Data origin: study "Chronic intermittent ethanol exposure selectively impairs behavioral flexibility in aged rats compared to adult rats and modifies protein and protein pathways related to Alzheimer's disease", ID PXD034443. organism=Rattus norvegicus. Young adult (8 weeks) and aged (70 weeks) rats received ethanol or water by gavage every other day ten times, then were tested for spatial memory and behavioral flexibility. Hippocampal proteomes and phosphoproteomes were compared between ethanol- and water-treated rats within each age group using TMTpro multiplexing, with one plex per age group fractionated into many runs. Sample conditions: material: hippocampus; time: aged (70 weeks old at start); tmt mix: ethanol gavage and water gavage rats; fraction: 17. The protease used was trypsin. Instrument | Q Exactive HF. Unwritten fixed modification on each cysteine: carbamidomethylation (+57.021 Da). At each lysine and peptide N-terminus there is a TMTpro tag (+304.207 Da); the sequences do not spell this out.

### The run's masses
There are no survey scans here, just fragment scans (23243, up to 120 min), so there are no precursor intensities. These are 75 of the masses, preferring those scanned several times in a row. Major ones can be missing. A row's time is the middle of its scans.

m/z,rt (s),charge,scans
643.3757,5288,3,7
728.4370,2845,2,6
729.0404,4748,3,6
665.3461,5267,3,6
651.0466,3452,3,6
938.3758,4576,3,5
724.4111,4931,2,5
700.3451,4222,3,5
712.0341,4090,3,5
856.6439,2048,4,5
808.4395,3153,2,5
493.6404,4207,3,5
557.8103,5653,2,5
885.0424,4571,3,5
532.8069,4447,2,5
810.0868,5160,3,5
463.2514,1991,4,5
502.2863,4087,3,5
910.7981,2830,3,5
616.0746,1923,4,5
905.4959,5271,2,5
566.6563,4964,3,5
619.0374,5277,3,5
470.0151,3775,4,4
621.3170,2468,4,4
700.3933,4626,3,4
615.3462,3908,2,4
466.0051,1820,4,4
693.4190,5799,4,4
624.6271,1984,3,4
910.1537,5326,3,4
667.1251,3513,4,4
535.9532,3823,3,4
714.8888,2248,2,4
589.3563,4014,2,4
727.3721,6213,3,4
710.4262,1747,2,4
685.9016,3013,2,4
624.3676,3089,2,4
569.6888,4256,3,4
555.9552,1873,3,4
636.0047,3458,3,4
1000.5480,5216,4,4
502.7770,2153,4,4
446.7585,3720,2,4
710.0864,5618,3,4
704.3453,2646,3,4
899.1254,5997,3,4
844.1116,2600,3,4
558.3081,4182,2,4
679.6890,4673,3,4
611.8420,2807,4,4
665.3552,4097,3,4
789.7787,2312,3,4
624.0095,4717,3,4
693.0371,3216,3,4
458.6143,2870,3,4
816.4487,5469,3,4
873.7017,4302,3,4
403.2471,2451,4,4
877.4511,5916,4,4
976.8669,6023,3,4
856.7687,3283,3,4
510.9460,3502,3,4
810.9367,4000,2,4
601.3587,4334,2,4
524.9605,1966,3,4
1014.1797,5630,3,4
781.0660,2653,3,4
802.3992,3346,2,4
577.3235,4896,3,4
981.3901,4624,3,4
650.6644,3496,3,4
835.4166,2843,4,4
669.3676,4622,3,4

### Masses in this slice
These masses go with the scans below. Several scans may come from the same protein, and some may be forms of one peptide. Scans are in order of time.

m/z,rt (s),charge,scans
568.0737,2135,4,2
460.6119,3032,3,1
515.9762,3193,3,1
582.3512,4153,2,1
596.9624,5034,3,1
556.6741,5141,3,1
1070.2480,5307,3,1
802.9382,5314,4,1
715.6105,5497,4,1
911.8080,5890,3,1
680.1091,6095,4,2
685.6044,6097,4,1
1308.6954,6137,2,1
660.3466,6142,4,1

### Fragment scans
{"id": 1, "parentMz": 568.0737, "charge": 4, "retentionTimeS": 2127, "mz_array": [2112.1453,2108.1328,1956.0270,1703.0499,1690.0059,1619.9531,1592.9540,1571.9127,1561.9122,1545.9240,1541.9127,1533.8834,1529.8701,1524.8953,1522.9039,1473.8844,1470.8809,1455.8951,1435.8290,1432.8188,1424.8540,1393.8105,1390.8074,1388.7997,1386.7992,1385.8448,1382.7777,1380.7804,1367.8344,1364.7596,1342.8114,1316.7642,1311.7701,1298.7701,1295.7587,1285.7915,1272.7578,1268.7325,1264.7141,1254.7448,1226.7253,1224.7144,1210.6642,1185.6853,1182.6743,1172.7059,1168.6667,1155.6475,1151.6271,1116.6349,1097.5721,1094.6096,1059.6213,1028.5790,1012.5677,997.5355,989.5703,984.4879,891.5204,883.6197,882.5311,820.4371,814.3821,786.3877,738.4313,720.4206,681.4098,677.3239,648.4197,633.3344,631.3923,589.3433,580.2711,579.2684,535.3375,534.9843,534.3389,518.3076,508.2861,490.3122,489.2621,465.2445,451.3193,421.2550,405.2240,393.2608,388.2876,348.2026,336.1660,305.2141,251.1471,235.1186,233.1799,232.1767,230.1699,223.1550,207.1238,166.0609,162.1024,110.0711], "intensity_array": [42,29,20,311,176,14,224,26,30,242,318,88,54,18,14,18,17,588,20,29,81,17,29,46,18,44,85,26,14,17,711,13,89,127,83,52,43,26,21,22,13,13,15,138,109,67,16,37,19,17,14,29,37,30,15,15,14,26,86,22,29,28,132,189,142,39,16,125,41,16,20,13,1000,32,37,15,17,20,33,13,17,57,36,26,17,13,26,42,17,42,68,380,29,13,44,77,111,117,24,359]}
Best candidate: CDPHIGLLHR[Dimethyl]GTEK
Assignment confidence: 90%
Source protein: NADH dehydrogenase [ubiquinone] iron-sulfur protein 2, mitochondrial (Ndufs2, Q641Y2)
Interpreted peaks: immonium H 110.0711 | internal PH-CO 207.1238 | internal PH 235.1186 | tag ion 305.2141 | internal PHI 348.2026 | internal PHIG 405.2240 | internal HIGL 421.2550 | y1+ 451.3193 | b1+ 465.2445 | internal PHIGL 518.3076 | b2+ 580.2711 | internal PHIGLL 631.3923 | b3+ 677.3239 | y3+ 681.4098 | y4-H2O+ 720.4206 | y4+ 738.4313 | a4+ 786.3877 | b4+ 814.3821 | b6+ 984.4879 | y6+ 1059.6213 | b7+ 1097.5721 | y7+ 1172.7059 | b8+ 1210.6642 | y8+ 1285.7915 | y9+ 1342.8114 | y10+ 1455.8951 | y11+ 1592.9540 | y12+ 1690.0059

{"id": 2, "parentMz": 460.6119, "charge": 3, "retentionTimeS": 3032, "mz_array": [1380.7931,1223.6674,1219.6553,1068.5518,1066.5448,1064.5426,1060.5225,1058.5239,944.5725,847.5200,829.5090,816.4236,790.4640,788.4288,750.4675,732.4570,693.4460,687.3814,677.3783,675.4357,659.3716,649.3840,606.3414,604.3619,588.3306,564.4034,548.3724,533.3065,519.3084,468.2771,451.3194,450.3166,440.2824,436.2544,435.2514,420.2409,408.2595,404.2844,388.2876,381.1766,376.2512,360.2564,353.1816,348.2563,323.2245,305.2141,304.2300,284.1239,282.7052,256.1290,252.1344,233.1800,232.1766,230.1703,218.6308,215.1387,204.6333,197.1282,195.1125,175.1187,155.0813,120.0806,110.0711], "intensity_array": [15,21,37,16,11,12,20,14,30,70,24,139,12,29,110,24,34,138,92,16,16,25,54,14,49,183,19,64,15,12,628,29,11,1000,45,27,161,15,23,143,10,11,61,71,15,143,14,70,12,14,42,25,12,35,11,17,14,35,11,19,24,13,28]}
Best candidate: MPPGEIK
Assignment confidence: 99%
Source protein: NADH dehydrogenase [ubiquinone] iron-sulfur protein 2, mitochondrial (Ndufs2, Q641Y2)
Interpreted peaks: internal PG 155.0813 | internal PP 195.1125 | internal PPG 252.1344 | y2++ 282.7052 | internal PGE 284.1239 | tag ion 305.2141 | internal PPGE 381.1766 | a1+ 408.2595 | b1+ 436.2544 | y1+ 451.3194 | b2+ 533.3065 | y2+ 564.4034 | y3-H2O+ 675.4357 | b4+ 687.3814 | y3+ 693.4460 | y4-H2O+ 732.4570 | y4+ 750.4675 | a5+ 788.4288 | b5+ 816.4236 | y5-H2O+ 829.5090 | y5+ 847.5200 | y6+ 944.5725

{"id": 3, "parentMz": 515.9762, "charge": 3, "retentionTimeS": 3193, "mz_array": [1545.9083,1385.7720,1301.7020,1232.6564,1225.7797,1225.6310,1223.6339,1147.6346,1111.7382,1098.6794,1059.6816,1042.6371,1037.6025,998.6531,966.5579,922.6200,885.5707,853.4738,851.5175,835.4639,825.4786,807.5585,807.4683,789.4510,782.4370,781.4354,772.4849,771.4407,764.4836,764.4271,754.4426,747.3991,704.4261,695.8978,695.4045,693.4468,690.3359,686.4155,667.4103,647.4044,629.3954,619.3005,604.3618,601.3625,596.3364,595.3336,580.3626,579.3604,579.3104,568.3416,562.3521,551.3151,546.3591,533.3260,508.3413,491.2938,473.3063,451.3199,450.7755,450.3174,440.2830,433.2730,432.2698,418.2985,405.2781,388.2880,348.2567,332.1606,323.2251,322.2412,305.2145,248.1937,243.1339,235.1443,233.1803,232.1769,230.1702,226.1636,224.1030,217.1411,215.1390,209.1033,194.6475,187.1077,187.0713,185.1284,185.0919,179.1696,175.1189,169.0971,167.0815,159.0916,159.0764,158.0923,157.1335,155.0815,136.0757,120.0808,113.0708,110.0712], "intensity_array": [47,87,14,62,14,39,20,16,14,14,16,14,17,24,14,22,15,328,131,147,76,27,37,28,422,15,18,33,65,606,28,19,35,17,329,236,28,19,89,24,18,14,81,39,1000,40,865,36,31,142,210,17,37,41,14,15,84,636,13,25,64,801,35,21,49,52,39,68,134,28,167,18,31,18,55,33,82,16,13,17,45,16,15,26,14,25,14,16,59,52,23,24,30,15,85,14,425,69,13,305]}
Best candidate: QYVSAIEK
Assignment confidence: 99%
Source protein: Coiled-coil domain-containing protein 91 (Ccdc91, Q6AY97)
Interpreted peaks: immonium Y 136.0757 | internal AI-CO 157.1335 | internal SA 159.0764 | internal VS-H2O 169.0971 | internal AI 185.1284 | internal VS 187.1077 | internal IE-CO 215.1390 | y1++ 226.1636 | internal IE 243.1339 | tag ion 305.2145 | a1+ 405.2781 | b1+ 433.2730 | y1+ 451.3199 | y2-H2O+ 562.3521 | a2+ 568.3416 | b2-NH3+ 579.3104 | y2+ 580.3626 | b2+ 596.3364 | a3+ 667.4103 | y3+ 693.4468 | b3+ 695.4045 | a4+ 754.4426 | b4-H2O+ 764.4271 | y4+ 764.4836 | b4+ 782.4370 | a5+ 825.4786 | b5-H2O+ 835.4639 | y5+ 851.5175 | b5+ 853.4738 | b6+ 966.5579 | precursor+ 1545.9083

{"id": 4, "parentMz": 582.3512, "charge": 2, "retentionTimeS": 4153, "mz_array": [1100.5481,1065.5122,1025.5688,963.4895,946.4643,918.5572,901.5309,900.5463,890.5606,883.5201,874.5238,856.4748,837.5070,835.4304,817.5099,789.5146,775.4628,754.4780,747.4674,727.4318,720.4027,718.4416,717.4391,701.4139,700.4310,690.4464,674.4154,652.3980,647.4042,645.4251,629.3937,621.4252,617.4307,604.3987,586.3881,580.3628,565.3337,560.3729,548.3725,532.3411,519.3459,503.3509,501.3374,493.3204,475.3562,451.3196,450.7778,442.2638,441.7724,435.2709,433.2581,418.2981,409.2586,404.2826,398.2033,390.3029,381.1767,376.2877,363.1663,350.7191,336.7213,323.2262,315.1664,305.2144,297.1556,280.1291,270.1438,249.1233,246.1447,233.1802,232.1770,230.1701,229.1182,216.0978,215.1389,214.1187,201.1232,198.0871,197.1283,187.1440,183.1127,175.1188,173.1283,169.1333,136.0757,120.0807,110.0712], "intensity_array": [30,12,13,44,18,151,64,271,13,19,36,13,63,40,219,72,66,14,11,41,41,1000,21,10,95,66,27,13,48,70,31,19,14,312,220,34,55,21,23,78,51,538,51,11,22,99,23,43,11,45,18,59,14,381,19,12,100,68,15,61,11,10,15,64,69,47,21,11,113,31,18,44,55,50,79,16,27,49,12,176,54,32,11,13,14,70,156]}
Best candidate: VVTNVTLN
Assignment confidence: 98%
Source protein: NADH dehydrogenase [ubiquinone] iron-sulfur protein 2, mitochondrial (Ndufs2, Q641Y2)
Interpreted peaks: internal VT-CO 173.1283 | internal VT-H2O 183.1127 | internal TL-CO 187.1440 | internal TL-H2O 197.1283 | internal TN-H2O 198.0871 | internal VT 201.1232 | internal NV 214.1187 | internal TL 215.1389 | internal TN 216.0978 | y2-NH3+ 229.1182 | y2+ 246.1447 | internal VTN-H2O 297.1556 | tag ion 305.2144 | internal VTN 315.1664 | a1+ 376.2877 | b1+ 404.2826 | a2+ 475.3562 | b2+ 503.3509 | b3-H2O+ 586.3881 | b3+ 604.3987 | a4+ 690.4464 | b4-H2O+ 700.4310 | b4-NH3+ 701.4139 | b4+ 718.4416 | a5+ 789.5146 | b5+ 817.5099 | a6+ 890.5606 | b6-H2O+ 900.5463 | b6-NH3+ 901.5309 | b6+ 918.5572

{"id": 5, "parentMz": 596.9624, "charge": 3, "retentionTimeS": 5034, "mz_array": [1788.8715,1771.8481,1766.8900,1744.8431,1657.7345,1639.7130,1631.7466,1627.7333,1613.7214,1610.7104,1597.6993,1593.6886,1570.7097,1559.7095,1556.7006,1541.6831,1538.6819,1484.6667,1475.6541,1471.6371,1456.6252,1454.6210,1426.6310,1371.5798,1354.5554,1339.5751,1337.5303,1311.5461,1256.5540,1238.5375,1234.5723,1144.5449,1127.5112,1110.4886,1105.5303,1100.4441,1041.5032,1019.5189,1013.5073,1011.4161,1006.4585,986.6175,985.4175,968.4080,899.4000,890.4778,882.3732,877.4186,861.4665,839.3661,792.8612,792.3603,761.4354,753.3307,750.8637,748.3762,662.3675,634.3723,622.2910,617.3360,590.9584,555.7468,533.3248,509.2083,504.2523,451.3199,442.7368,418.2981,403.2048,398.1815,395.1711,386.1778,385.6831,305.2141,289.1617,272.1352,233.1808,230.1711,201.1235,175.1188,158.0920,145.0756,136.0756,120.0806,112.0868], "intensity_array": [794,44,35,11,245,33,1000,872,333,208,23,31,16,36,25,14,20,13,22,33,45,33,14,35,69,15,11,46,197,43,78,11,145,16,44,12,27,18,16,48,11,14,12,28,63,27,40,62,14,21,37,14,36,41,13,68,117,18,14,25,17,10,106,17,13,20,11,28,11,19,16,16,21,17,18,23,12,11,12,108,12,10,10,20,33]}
Best candidate: IDEVEEMLTNNR with a sodium ion in place of a proton (+21.982 Da); the site is not settled
Assignment confidence: 90%
Source protein: NADH dehydrogenase [ubiquinone] iron-sulfur protein 2, mitochondrial (Ndufs2, Q641Y2)
Interpreted peaks: immonium R-NH3 112.0868 | y1-NH3+ 158.0920 | y1+ 175.1188 | y2-NH3+ 272.1352 | y2+ 289.1617 | tag ion 305.2141 | y3-NH3+ 386.1778 | y3+ 403.2048 | b1+ 418.2981 | y4+ 504.2523 | b2+ 533.3248 | y9-NH3++ 555.7468 | precursor-H2O+++ 590.9584 | y5+ 617.3360 | a3+ 634.3723 | b3+ 662.3675 | y6+ 748.3762 | b4+ 761.4354 | y7-NH3+ 882.3732 | b5+ 890.4778 | y7+ 899.4000 | y8-NH3+ 1011.4161 | a6+ 1013.5073 | b6+ 1041.5032 | y9-NH3+ 1110.4886 | y9+ 1127.5112 | y10-H2O+ 1238.5375 | y10+ 1256.5540 | y11-NH3+ 1354.5554 | y11+ 1371.5798 | precursor+ 1788.8715

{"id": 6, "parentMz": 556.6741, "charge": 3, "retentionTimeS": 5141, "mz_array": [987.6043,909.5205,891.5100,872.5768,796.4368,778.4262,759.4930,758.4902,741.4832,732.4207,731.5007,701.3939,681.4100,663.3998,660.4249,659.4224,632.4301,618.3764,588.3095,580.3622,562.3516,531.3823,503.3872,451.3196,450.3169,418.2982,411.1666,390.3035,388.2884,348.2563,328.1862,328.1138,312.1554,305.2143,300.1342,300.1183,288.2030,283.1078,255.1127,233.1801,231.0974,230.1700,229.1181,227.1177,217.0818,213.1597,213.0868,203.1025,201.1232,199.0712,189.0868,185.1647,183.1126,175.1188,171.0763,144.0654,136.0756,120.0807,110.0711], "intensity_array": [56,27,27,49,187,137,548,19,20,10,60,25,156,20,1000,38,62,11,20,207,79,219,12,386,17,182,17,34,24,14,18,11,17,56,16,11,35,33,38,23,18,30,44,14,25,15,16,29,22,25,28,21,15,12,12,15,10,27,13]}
Best candidate: LLEVLDTEK
Assignment confidence: 99%
Source protein: Coiled-coil domain-containing protein 91 (Ccdc91, Q6AY97)
Interpreted peaks: internal VL-CO 185.1647 | internal DT-CO 189.0868 | internal DT-H2O 199.0712 | internal EV-CO 201.1232 | internal TE-CO 203.1025 | internal TE-H2O 213.0868 | internal VL 213.1597 | internal DT 217.0818 | internal EV 229.1181 | internal TE 231.0974 | tag ion 305.2143 | internal VLD 328.1862 | a1+ 390.3035 | b1+ 418.2982 | y1+ 451.3196 | a2+ 503.3872 | b2+ 531.3823 | y2-H2O+ 562.3516 | y2+ 580.3622 | a3+ 632.4301 | b3+ 660.4249 | y3-H2O+ 663.3998 | y3+ 681.4100 | a4+ 731.5007 | b4-H2O+ 741.4832 | b4+ 759.4930 | y4-H2O+ 778.4262 | y4+ 796.4368 | b5+ 872.5768 | y5-H2O+ 891.5100 | y5+ 909.5205 | b6+ 987.6043

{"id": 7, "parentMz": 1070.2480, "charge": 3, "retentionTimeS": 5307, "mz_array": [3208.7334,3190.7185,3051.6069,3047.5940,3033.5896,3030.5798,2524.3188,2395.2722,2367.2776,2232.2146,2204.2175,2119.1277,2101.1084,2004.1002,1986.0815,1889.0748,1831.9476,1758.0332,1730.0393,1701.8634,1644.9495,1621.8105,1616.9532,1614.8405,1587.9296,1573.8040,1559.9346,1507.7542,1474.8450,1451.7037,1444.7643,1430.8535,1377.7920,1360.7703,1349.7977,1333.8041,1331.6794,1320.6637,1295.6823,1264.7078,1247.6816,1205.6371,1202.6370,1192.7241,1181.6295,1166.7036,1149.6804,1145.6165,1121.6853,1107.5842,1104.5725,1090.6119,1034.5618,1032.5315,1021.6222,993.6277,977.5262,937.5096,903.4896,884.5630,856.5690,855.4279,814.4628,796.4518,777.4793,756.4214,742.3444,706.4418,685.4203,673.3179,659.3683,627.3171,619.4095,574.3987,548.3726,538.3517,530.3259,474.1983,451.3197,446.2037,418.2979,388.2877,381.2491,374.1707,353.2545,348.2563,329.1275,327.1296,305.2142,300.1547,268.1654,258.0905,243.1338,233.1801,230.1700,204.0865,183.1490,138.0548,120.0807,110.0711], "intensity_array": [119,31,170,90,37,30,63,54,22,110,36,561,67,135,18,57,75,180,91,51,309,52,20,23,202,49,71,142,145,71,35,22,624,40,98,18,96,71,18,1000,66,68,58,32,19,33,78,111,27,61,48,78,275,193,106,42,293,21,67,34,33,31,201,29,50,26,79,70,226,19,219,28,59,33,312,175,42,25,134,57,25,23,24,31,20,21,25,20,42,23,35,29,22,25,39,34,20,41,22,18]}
Best candidate: IRPGGVHQDLPLGLMDDIYEFSK
Assignment confidence: 99%
Source protein: NADH dehydrogenase [ubiquinone] iron-sulfur protein 2, mitochondrial (Ndufs2, Q641Y2)
Interpreted peaks: immonium H 110.0711 | immonium F 120.0807 | internal PLG 268.1654 | tag ion 305.2142 | internal LPLG 381.2491 | b1+ 418.2979 | y1+ 451.3197 | y2+ 538.3517 | b2+ 574.3987 | internal PLGLMD 627.3171 | y3+ 685.4203 | y4-H2O+ 796.4518 | y4+ 814.4628 | a6+ 856.5690 | b6+ 884.5630 | y5+ 977.5262 | a7+ 993.6277 | b7+ 1021.6222 | y6+ 1090.6119 | a8+ 1121.6853 | b8+ 1149.6804 | y7+ 1205.6371 | b9-NH3+ 1247.6816 | b9+ 1264.7078 | y8+ 1320.6637 | a10+ 1349.7977 | b10-NH3+ 1360.7703 | b10+ 1377.7920 | y9+ 1451.7037 | b11+ 1474.8450 | a12+ 1559.9346 | b12+ 1587.9296 | a13+ 1616.9532 | y11+ 1621.8105 | b13+ 1644.9495 | a14+ 1730.0393 | b14+ 1758.0332 | y13+ 1831.9476 | b15+ 1889.0748 | b16-H2O+ 1986.0815 | b16+ 2004.1002 | b17-H2O+ 2101.1084 | b17+ 2119.1277 | a18+ 2204.2175 | b18+ 2232.2146 | a19+ 2367.2776 | b19+ 2395.2722 | b20+ 2524.3188 | precursor+ 3208.7334

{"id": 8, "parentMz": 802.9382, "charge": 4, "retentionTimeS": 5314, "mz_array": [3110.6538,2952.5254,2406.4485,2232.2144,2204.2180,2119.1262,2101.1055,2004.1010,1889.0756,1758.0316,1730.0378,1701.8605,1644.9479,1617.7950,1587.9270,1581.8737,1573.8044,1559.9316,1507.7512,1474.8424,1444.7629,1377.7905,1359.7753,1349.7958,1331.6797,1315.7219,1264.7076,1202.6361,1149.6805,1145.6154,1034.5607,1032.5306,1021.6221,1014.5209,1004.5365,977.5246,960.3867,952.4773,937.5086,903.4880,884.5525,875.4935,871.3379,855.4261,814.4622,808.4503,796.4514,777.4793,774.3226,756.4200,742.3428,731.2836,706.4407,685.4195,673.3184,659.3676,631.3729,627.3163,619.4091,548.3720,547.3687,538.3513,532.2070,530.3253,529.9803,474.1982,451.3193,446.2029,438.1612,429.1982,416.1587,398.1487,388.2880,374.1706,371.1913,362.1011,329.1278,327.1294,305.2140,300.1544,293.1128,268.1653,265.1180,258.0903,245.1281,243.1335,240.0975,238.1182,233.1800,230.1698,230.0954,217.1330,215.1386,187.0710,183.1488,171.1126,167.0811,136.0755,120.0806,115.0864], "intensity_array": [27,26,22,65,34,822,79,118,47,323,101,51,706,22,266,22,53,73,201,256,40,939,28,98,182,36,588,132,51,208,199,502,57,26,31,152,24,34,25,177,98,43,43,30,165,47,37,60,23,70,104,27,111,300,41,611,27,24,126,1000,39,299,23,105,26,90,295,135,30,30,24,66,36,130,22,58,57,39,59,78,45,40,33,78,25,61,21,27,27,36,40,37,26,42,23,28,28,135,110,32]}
Same neutral mass as scan 7, in a different charge state and at about the same time. Recurring here: scan 7's b16+, b17+, b18+, y1+, y2+, y3+, y4+ and y5+.
Best candidate: IRPGGVHQDLPLGLMDDIYEFSK
Assignment confidence: 99%
Source protein: NADH dehydrogenase [ubiquinone] iron-sulfur protein 2, mitochondrial (Ndufs2, Q641Y2)
Interpreted peaks: immonium F 120.0806 | immonium Y 136.0755 | internal LG 171.1126 | internal YE-CO 265.1180 | internal PLG 268.1653 | internal YE 293.1128 | tag ion 305.2140 | internal MDD 362.1011 | y1+ 451.3193 | b12+++ 529.9803 | y2+ 538.3513 | internal PLGLMD 627.3163 | y3+ 685.4195 | y4-H2O+ 796.4514 | y4+ 814.4622 | y5+ 977.5246 | b7+ 1021.6221 | b8+ 1149.6805 | b9+ 1264.7076 | a10+ 1349.7958 | b10-H2O+ 1359.7753 | b10+ 1377.7905 | b11+ 1474.8424 | a12+ 1559.9316 | b12+ 1587.9270 | b13+ 1644.9479 | a14+ 1730.0378 | b14+ 1758.0316 | b15+ 1889.0756 | b16+ 2004.1010 | b17-H2O+ 2101.1055 | b17+ 2119.1262 | a18+ 2204.2180 | b18+ 2232.2144

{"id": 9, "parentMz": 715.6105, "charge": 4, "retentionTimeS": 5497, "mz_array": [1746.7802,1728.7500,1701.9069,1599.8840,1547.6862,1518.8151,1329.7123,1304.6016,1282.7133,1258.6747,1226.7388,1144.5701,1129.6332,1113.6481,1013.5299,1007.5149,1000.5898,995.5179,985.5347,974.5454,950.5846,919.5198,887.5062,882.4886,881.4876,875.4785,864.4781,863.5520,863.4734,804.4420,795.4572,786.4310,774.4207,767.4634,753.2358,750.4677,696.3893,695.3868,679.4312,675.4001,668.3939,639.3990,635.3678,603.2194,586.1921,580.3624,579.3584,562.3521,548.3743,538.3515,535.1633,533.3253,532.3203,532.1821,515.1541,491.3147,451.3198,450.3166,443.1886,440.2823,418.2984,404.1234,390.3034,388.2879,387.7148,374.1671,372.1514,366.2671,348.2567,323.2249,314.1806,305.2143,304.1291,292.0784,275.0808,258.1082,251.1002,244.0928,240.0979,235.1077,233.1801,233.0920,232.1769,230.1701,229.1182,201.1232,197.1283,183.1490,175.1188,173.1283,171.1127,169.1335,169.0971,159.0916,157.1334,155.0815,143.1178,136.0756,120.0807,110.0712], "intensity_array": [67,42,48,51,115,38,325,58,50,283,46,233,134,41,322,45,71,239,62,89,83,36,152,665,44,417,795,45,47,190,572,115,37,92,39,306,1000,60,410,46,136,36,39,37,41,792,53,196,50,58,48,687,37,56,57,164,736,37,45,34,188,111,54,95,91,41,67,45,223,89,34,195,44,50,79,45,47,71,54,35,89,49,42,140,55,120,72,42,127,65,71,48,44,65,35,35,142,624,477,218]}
Best candidate: LDYVSMMCNEQAYSLAVEK
Assignment confidence: 99%
Source protein: NADH dehydrogenase [ubiquinone] iron-sulfur protein 2, mitochondrial (Ndufs2, Q641Y2)
Interpreted peaks: immonium Y 136.0756 | internal AV-CO 143.1178 | internal AV 171.1127 | internal SL-CO 173.1283 | internal SL 201.1232 | internal VE 229.1182 | internal YS-H2O 233.0920 | internal AY 235.1077 | internal EQ-H2O 240.0979 | internal NE 244.0928 | internal YS 251.1002 | internal EQ 258.1082 | internal CN 275.0808 | internal MC 292.0784 | tag ion 305.2143 | internal NEQ 372.1514 | a1+ 390.3034 | internal CNE 404.1234 | b1+ 418.2984 | internal NEQA 443.1886 | y1+ 451.3198 | internal CNEQ 532.1821 | b2+ 533.3253 | internal MCNE 535.1633 | y2-H2O+ 562.3521 | y2+ 580.3624 | a3+ 668.3939 | y3+ 679.4312 | b3+ 696.3893 | y4+ 750.4677 | a4+ 767.4634 | b4+ 795.4572 | y5+ 863.5520 | b5-H2O+ 864.4781 | b5+ 882.4886 | y6+ 950.5846 | a6+ 985.5347 | b6-H2O+ 995.5179 | b6+ 1013.5299 | y7+ 1113.6481 | b7+ 1144.5701 | b8+ 1304.6016 | b10+ 1547.6862 | b12+ 1746.7802

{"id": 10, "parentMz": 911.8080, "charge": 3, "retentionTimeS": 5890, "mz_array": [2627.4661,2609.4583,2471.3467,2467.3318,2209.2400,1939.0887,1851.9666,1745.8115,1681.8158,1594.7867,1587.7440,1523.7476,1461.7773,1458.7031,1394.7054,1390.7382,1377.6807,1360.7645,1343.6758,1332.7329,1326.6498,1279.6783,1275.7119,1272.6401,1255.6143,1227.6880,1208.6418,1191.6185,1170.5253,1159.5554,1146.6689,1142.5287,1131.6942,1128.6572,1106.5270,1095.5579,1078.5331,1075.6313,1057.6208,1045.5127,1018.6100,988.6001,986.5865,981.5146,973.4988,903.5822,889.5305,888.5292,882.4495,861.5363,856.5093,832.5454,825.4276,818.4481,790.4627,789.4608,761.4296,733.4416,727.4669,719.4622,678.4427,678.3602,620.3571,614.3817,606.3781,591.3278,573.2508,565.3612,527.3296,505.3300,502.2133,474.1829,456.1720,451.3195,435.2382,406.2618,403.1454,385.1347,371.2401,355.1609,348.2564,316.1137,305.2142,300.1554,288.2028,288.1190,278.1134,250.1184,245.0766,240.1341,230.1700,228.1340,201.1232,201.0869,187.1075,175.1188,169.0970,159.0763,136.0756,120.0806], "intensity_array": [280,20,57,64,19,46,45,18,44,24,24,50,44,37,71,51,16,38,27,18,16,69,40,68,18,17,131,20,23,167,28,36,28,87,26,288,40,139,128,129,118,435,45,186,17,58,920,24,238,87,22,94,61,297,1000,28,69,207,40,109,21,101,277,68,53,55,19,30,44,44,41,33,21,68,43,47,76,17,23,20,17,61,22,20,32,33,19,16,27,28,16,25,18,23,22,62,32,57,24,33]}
Best candidate: TVDIGVVSAEDALNYGFSGVM[Oxidation]LR
Assignment confidence: 99%
Source protein: NADH dehydrogenase [ubiquinone] iron-sulfur protein 2, mitochondrial (Ndufs2, Q641Y2)
Interpreted peaks: immonium F 120.0806 | immonium Y 136.0756 | internal SA 159.0763 | internal VS-H2O 169.0970 | y1+ 175.1188 | internal VS 187.1075 | internal AE 201.0869 | internal LN 228.1340 | internal ED 245.0766 | internal NY-CO 250.1184 | internal NY 278.1134 | internal SAE 288.1190 | y2+ 288.2028 | internal DAL 300.1554 | tag ion 305.2142 | internal AED 316.1137 | y3-CH4SO+ 371.2401 | internal SAED 403.1454 | b1+ 406.2618 | y3+ 435.2382 | b2+ 505.3300 | y5-CH4SO+ 527.3296 | y5+ 591.3278 | b3+ 620.3571 | y6+ 678.3602 | b4+ 733.4416 | y7-CH4SO+ 761.4296 | b5+ 790.4627 | y8-CH4SO+ 818.4481 | y7+ 825.4276 | a6+ 861.5363 | y8+ 882.4495 | b6+ 889.5305 | y9-CH4SO+ 981.5146 | b7+ 988.6001 | y9+ 1045.5127 | b8-H2O+ 1057.6208 | b8+ 1075.6313 | y10-CH4SO+ 1095.5579 | y21-NH3++ 1106.5270 | b9-H2O+ 1128.6572 | y10-NH3+ 1142.5287 | b9+ 1146.6689 | y10+ 1159.5554 | y11-CH4SO+ 1208.6418 | y11-NH3+ 1255.6143 | y11+ 1272.6401 | b10+ 1275.7119 | y12-CH4SO+ 1279.6783 | y12-NH3+ 1326.6498 | y12+ 1343.6758 | b11+ 1390.7382 | y13-CH4SO+ 1394.7054 | y13+ 1458.7031 | b12+ 1461.7773 | y14-CH4SO+ 1523.7476 | y14+ 1587.7440 | y15-CH4SO+ 1594.7867 | y16-CH4SO+ 1681.8158 | y16+ 1745.8115 | b15+ 1851.9666
Likely co-fragmented peptide: TTVLLADINDFGTVNEIYK, charge 3, m/z 912.18; its peaks: y1+ 451.3195 | b3+ 606.3781 | y2+ 614.3817 | b4+ 719.4622 | y3+ 727.4669 | b5+ 832.5454 | y4+ 856.5093 | b6+ 903.5822 | b7+ 1018.6100 | b8+ 1131.6942 | y8+ 1227.6880 | b10+ 1360.7645

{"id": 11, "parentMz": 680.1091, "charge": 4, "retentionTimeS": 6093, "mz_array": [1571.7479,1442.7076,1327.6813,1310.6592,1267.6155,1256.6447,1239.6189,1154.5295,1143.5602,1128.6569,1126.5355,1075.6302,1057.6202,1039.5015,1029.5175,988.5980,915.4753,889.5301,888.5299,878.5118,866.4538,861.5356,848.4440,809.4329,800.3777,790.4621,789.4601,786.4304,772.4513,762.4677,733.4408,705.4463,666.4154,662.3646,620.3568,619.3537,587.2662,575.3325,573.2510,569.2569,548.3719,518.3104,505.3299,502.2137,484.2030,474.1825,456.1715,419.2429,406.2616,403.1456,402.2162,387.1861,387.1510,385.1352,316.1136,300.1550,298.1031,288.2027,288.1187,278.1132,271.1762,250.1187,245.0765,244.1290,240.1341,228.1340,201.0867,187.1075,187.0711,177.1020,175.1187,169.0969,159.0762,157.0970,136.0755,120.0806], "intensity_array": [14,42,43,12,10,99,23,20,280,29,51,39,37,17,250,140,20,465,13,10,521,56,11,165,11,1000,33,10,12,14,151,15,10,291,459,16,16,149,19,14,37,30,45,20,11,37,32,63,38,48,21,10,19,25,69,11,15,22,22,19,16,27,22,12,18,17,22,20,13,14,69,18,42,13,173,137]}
Against scan 10, the neutral mass is about 15.99 Da lighter. The peaks in common include that scan's b3+, b4+, b5+, b6+, b7+, b8+, y1+ and y2+. Shifted by that mass: that scan's y3+ to 419.2429, y5+ to 575.3325, y6+ to 662.3646, y7+ to 809.4329, y8+ to 866.4538.
Best candidate: TVDIGVVSAEDALNYGFSGVMLR
Assignment confidence: 99%
Source protein: NADH dehydrogenase [ubiquinone] iron-sulfur protein 2, mitochondrial (Ndufs2, Q641Y2)
Interpreted peaks: immonium F 120.0806 | immonium Y 136.0755 | internal GV 157.0970 | internal SA 159.0762 | internal VS-H2O 169.0969 | y1+ 175.1187 | internal DA 187.0711 | internal VS 187.1075 | internal AE 201.0867 | internal LN 228.1340 | internal SGV 244.1290 | internal ED 245.0765 | internal NY-CO 250.1187 | y2-NH3+ 271.1762 | internal NY 278.1132 | internal SAE 288.1187 | y2+ 288.2027 | internal AED-H2O 298.1031 | internal DAL 300.1550 | internal AED 316.1136 | internal AEDA 387.1510 | internal VSAE 387.1861 | y3-NH3+ 402.2162 | internal SAED 403.1456 | b1+ 406.2616 | y3+ 419.2429 | b2+ 505.3299 | y4+ 518.3104 | y5+ 575.3325 | b3+ 620.3568 | y6+ 662.3646 | a4+ 705.4463 | b4+ 733.4408 | a5+ 762.4677 | b5-H2O+ 772.4513 | b5+ 790.4621 | y7+ 809.4329 | y8-H2O+ 848.4440 | a6+ 861.5356 | y8+ 866.4538 | b6+ 889.5301 | b7+ 988.5980 | y9+ 1029.5175 | b8-H2O+ 1057.6202 | b8+ 1075.6302 | y10-NH3+ 1126.5355 | b9-H2O+ 1128.6569 | y10+ 1143.5602 | y11-NH3+ 1239.6189 | y11+ 1256.6447 | y12-NH3+ 1310.6592 | y12+ 1327.6813 | y13+ 1442.7076 | y14+ 1571.7479

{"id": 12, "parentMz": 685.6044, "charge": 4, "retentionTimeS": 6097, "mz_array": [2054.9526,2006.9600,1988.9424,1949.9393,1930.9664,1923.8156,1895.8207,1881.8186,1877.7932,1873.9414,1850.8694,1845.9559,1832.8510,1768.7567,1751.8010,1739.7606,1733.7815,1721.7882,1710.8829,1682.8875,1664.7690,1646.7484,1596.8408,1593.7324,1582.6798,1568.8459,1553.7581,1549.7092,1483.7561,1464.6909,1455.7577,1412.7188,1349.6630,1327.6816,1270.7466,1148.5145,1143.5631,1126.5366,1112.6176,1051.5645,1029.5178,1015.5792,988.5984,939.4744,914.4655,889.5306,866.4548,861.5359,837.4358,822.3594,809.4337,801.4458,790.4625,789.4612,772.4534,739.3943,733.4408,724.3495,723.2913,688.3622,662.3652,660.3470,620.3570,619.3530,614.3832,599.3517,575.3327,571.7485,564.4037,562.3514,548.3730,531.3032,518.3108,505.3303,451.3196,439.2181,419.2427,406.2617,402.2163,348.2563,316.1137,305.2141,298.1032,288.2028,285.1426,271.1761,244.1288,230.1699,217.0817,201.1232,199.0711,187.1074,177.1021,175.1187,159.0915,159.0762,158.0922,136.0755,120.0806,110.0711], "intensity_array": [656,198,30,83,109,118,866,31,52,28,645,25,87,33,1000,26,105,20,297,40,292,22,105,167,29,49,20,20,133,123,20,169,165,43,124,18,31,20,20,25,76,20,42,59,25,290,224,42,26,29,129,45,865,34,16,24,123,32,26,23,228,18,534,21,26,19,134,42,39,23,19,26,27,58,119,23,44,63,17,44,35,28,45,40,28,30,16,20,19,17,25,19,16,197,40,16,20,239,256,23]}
Against scan 11, this peptide measures about 21.98 Da heavier. Recurring here: scan 11's y4+, y5+, y6+, y7+, y8+, y9+, y10+ and y12+. Moved by the same mass: scan 11's y13+ to 1464.6909, y14+ to 1593.7324.
Best candidate: TVDIGVVSAEDALNYGFSGVMLR, carrying a sodium ion in place of a proton (+21.982 Da) at an undetermined site
Assignment confidence: 90%
Source protein: NADH dehydrogenase [ubiquinone] iron-sulfur protein 2, mitochondrial (Ndufs2, Q641Y2)
Interpreted peaks: immonium F 120.0806 | immonium Y 136.0755 | y1-NH3+ 158.0922 | internal SA 159.0762 | y1+ 175.1187 | internal VS 187.1074 | internal SGV 244.1288 | y2-NH3+ 271.1761 | y2+ 288.2028 | tag ion 305.2141 | y3-NH3+ 402.2163 | b1+ 406.2617 | y3+ 419.2427 | b2+ 505.3303 | y4+ 518.3108 | y5+ 575.3327 | b3+ 620.3570 | y6+ 662.3652 | b4+ 733.4408 | b5-H2O+ 772.4534 | b5+ 790.4625 | y7+ 809.4337 | a6+ 861.5359 | y8+ 866.4548 | b6+ 889.5306 | b7+ 988.5984 | y9+ 1029.5178 | y10-NH3+ 1126.5366 | y10+ 1143.5631 | y12+ 1327.6816 | b11+ 1412.7188 | a12+ 1455.7577 | y13+ 1464.6909 | b12+ 1483.7561 | a13+ 1568.8459 | y14+ 1593.7324 | b13+ 1596.8408 | y15-H2O+ 1646.7484 | y15+ 1664.7690 | a14+ 1682.8875 | b14+ 1710.8829 | y16-H2O+ 1733.7815 | y16+ 1751.8010 | y17-H2O+ 1832.8510 | a15+ 1845.9559 | y17+ 1850.8694 | b15+ 1873.9414 | b16+ 1930.9664 | y18+ 1949.9393 | y19-H2O+ 1988.9424 | y19+ 2006.9600

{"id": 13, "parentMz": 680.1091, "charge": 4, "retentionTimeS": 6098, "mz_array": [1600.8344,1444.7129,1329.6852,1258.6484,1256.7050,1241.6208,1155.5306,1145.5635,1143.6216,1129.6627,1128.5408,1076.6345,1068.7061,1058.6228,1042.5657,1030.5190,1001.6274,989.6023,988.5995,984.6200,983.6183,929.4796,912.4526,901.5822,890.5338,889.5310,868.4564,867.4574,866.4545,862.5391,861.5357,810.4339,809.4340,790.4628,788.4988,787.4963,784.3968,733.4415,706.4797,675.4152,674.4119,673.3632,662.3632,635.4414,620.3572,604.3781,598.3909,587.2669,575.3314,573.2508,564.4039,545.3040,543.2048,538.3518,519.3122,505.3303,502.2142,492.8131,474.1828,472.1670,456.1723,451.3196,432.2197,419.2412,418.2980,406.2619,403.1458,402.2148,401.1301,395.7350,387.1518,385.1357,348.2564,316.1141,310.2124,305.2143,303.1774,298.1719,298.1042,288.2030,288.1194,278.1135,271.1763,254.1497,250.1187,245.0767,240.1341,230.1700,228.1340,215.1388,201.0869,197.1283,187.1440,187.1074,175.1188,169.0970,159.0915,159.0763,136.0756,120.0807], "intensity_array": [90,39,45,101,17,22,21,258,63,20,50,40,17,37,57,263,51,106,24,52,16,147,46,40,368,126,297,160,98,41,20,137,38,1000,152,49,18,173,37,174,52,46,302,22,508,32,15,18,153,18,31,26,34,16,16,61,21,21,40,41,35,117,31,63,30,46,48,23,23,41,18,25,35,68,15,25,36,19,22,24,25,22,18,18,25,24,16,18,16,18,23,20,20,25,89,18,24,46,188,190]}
The same precursor as scan 11 and at about the same time. Recurring here: that scan's b7+, y1+, y2+, y3+, y5+, y6+, y7+ and y8+.
Best candidate: TVDIGVVSAEDALNYGFSGVMLR
Assignment confidence: 99%
Source protein: NADH dehydrogenase [ubiquinone] iron-sulfur protein 2, mitochondrial (Ndufs2, Q641Y2)
Interpreted peaks: immonium F 120.0807 | immonium Y 136.0756 | internal SA 159.0763 | internal VS-H2O 169.0970 | y1+ 175.1188 | internal VS 187.1074 | internal AE 201.0869 | internal LN 228.1340 | internal ED 245.0767 | internal NY-CO 250.1187 | y2-NH3+ 271.1763 | internal NY 278.1135 | internal SAE 288.1194 | y2+ 288.2030 | internal AED-H2O 298.1042 | tag ion 305.2143 | internal AED 316.1141 | internal AEDA 387.1518 | y3-NH3+ 402.2148 | internal SAED 403.1458 | b1+ 406.2619 | y3+ 419.2412 | b2+ 505.3303 | y5+ 575.3314 | b3+ 620.3572 | y6+ 662.3632 | b4+ 733.4415 | b5+ 790.4628 | y7+ 809.4340 | a6+ 861.5357 | y8+ 866.4545 | b6+ 889.5310 | b7+ 988.5995

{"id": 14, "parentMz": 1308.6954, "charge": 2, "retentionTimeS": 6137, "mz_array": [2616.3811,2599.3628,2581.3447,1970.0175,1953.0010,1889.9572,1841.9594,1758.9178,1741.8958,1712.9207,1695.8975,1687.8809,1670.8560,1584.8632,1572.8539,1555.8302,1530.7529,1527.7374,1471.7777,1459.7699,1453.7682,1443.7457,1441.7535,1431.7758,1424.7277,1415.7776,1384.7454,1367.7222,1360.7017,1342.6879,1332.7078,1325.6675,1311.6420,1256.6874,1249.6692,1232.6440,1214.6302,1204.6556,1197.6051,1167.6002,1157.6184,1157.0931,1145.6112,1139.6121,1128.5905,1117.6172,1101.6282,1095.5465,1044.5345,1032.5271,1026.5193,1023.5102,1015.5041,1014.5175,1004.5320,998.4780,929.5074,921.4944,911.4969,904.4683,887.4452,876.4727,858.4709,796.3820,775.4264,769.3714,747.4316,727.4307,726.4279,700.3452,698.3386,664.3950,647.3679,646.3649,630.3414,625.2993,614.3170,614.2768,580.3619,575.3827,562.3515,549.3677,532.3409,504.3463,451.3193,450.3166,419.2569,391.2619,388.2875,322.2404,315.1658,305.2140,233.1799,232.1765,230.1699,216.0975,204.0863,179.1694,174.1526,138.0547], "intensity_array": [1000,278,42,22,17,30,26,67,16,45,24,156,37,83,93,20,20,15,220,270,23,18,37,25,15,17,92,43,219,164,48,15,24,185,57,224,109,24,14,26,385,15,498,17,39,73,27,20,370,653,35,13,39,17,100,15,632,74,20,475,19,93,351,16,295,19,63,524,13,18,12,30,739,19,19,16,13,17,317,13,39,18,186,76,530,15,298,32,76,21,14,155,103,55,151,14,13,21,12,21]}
Best candidate: NLDQEQLSQVLDAMFEK
Assignment confidence: 99%
Source protein: cAMP-dependent protein kinase type II-alpha regulatory subunit (Prkar2a, P12368)
Interpreted peaks: internal SQ 216.0975 | tag ion 305.2140 | internal SQV 315.1658 | a1+ 391.2619 | b1+ 419.2569 | y1+ 451.3193 | a2+ 504.3463 | b2+ 532.3409 | y2-H2O+ 562.3515 | y2+ 580.3619 | b3-NH3+ 630.3414 | b3+ 647.3679 | y3+ 727.4307 | a4+ 747.4316 | b4+ 775.4264 | y4+ 858.4709 | a5+ 876.4727 | b5-NH3+ 887.4452 | b5+ 904.4683 | y5-H2O+ 911.4969 | y5+ 929.5074 | a6+ 1004.5320 | b6-H2O+ 1014.5175 | b6-NH3+ 1015.5041 | y6-H2O+ 1026.5193 | b6+ 1032.5271 | y6+ 1044.5345 | a7+ 1117.6172 | b7-NH3+ 1128.5905 | y7-H2O+ 1139.6121 | b7+ 1145.6112 | y7+ 1157.6184 | a8+ 1204.6556 | b8-H2O+ 1214.6302 | b8+ 1232.6440 | y8+ 1256.6874 | a9+ 1332.7078 | b9-H2O+ 1342.6879 | b9+ 1360.7017 | y9-NH3+ 1367.7222 | y9+ 1384.7454 | a10+ 1431.7758 | b10-H2O+ 1441.7535 | y10-H2O+ 1453.7682 | b10+ 1459.7699 | y10+ 1471.7777 | b11-NH3+ 1555.8302 | b11+ 1572.8539 | y11+ 1584.8632 | b12-NH3+ 1670.8560 | b12+ 1687.8809 | y12-NH3+ 1695.8975 | y12+ 1712.9207 | b13-NH3+ 1741.8958 | b13+ 1758.9178 | y13+ 1841.9594 | b14+ 1889.9572 | y14-NH3+ 1953.0010 | y14+ 1970.0175 | precursor+ 2616.3811

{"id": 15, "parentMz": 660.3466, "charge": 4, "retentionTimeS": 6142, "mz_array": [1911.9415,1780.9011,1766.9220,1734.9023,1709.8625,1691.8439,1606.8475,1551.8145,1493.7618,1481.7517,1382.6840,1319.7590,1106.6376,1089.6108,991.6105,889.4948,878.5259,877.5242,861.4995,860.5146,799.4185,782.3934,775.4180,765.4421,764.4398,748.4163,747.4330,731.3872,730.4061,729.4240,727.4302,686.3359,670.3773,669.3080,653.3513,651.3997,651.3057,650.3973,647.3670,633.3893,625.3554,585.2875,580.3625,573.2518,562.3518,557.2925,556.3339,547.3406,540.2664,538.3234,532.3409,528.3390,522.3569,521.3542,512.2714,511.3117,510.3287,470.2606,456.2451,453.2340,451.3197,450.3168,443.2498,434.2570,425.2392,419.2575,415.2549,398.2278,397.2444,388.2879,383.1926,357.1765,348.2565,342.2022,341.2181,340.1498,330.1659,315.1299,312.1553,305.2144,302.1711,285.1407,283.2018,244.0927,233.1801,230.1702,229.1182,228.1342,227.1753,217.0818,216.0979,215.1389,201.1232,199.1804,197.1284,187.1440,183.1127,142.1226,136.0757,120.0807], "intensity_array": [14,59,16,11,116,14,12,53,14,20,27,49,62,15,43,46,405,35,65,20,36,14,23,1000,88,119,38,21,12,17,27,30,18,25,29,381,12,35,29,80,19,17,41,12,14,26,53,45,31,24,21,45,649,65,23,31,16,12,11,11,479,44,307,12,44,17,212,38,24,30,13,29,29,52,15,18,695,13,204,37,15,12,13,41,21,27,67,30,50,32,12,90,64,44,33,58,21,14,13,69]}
Best candidate: no confident match

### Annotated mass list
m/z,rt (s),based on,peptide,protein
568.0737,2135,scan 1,CDPHIGLLHR[Dimethyl]GTEK,Ndufs2
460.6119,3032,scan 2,MPPGEIK,Ndufs2
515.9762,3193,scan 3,QYVSAIEK,Ccdc91
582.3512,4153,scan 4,VVTNVTLN,Ndufs2
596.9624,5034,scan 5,"IDEVEEMLTNNR plus a sodium ion in place of a proton (+21.982 Da), site not determined",Ndufs2
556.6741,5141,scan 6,LLEVLDTEK,Ccdc91
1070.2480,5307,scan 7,IRPGGVHQDLPLGLMDDIYEFSK,Ndufs2
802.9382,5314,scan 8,IRPGGVHQDLPLGLMDDIYEFSK,Ndufs2
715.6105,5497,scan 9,LDYVSMMCNEQAYSLAVEK,Ndufs2
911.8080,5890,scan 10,TVDIGVVSAEDALNYGFSGVM[Oxidation]LR,Ndufs2
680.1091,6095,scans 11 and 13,TVDIGVVSAEDALNYGFSGVMLR,Ndufs2
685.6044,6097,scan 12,"TVDIGVVSAEDALNYGFSGVMLR plus a sodium ion in place of a proton (+21.982 Da), site not determined",Ndufs2
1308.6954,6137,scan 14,NLDQEQLSQVLDAMFEK,Prkar2a
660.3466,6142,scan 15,not assigned,-

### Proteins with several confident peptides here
- Scans 1, 2, 4, 5, 7, 8, 9, 10, 11, 12 and 13: 7 peptides of NADH dehydrogenase [ubiquinone] iron-sulfur protein 2, mitochondrial (Ndufs2, Q641Y2). These scans cover residues 76-83, 109-122, 139-157, 227-249, 255-266, 272-294 and 351-357 of its 463 residues.
- Scans 3 and 6: 2 peptides of Coiled-coil domain-containing protein 91 (Ccdc91, Q6AY97). These scans cover residues 236-243 and 259-267 of its 442 residues.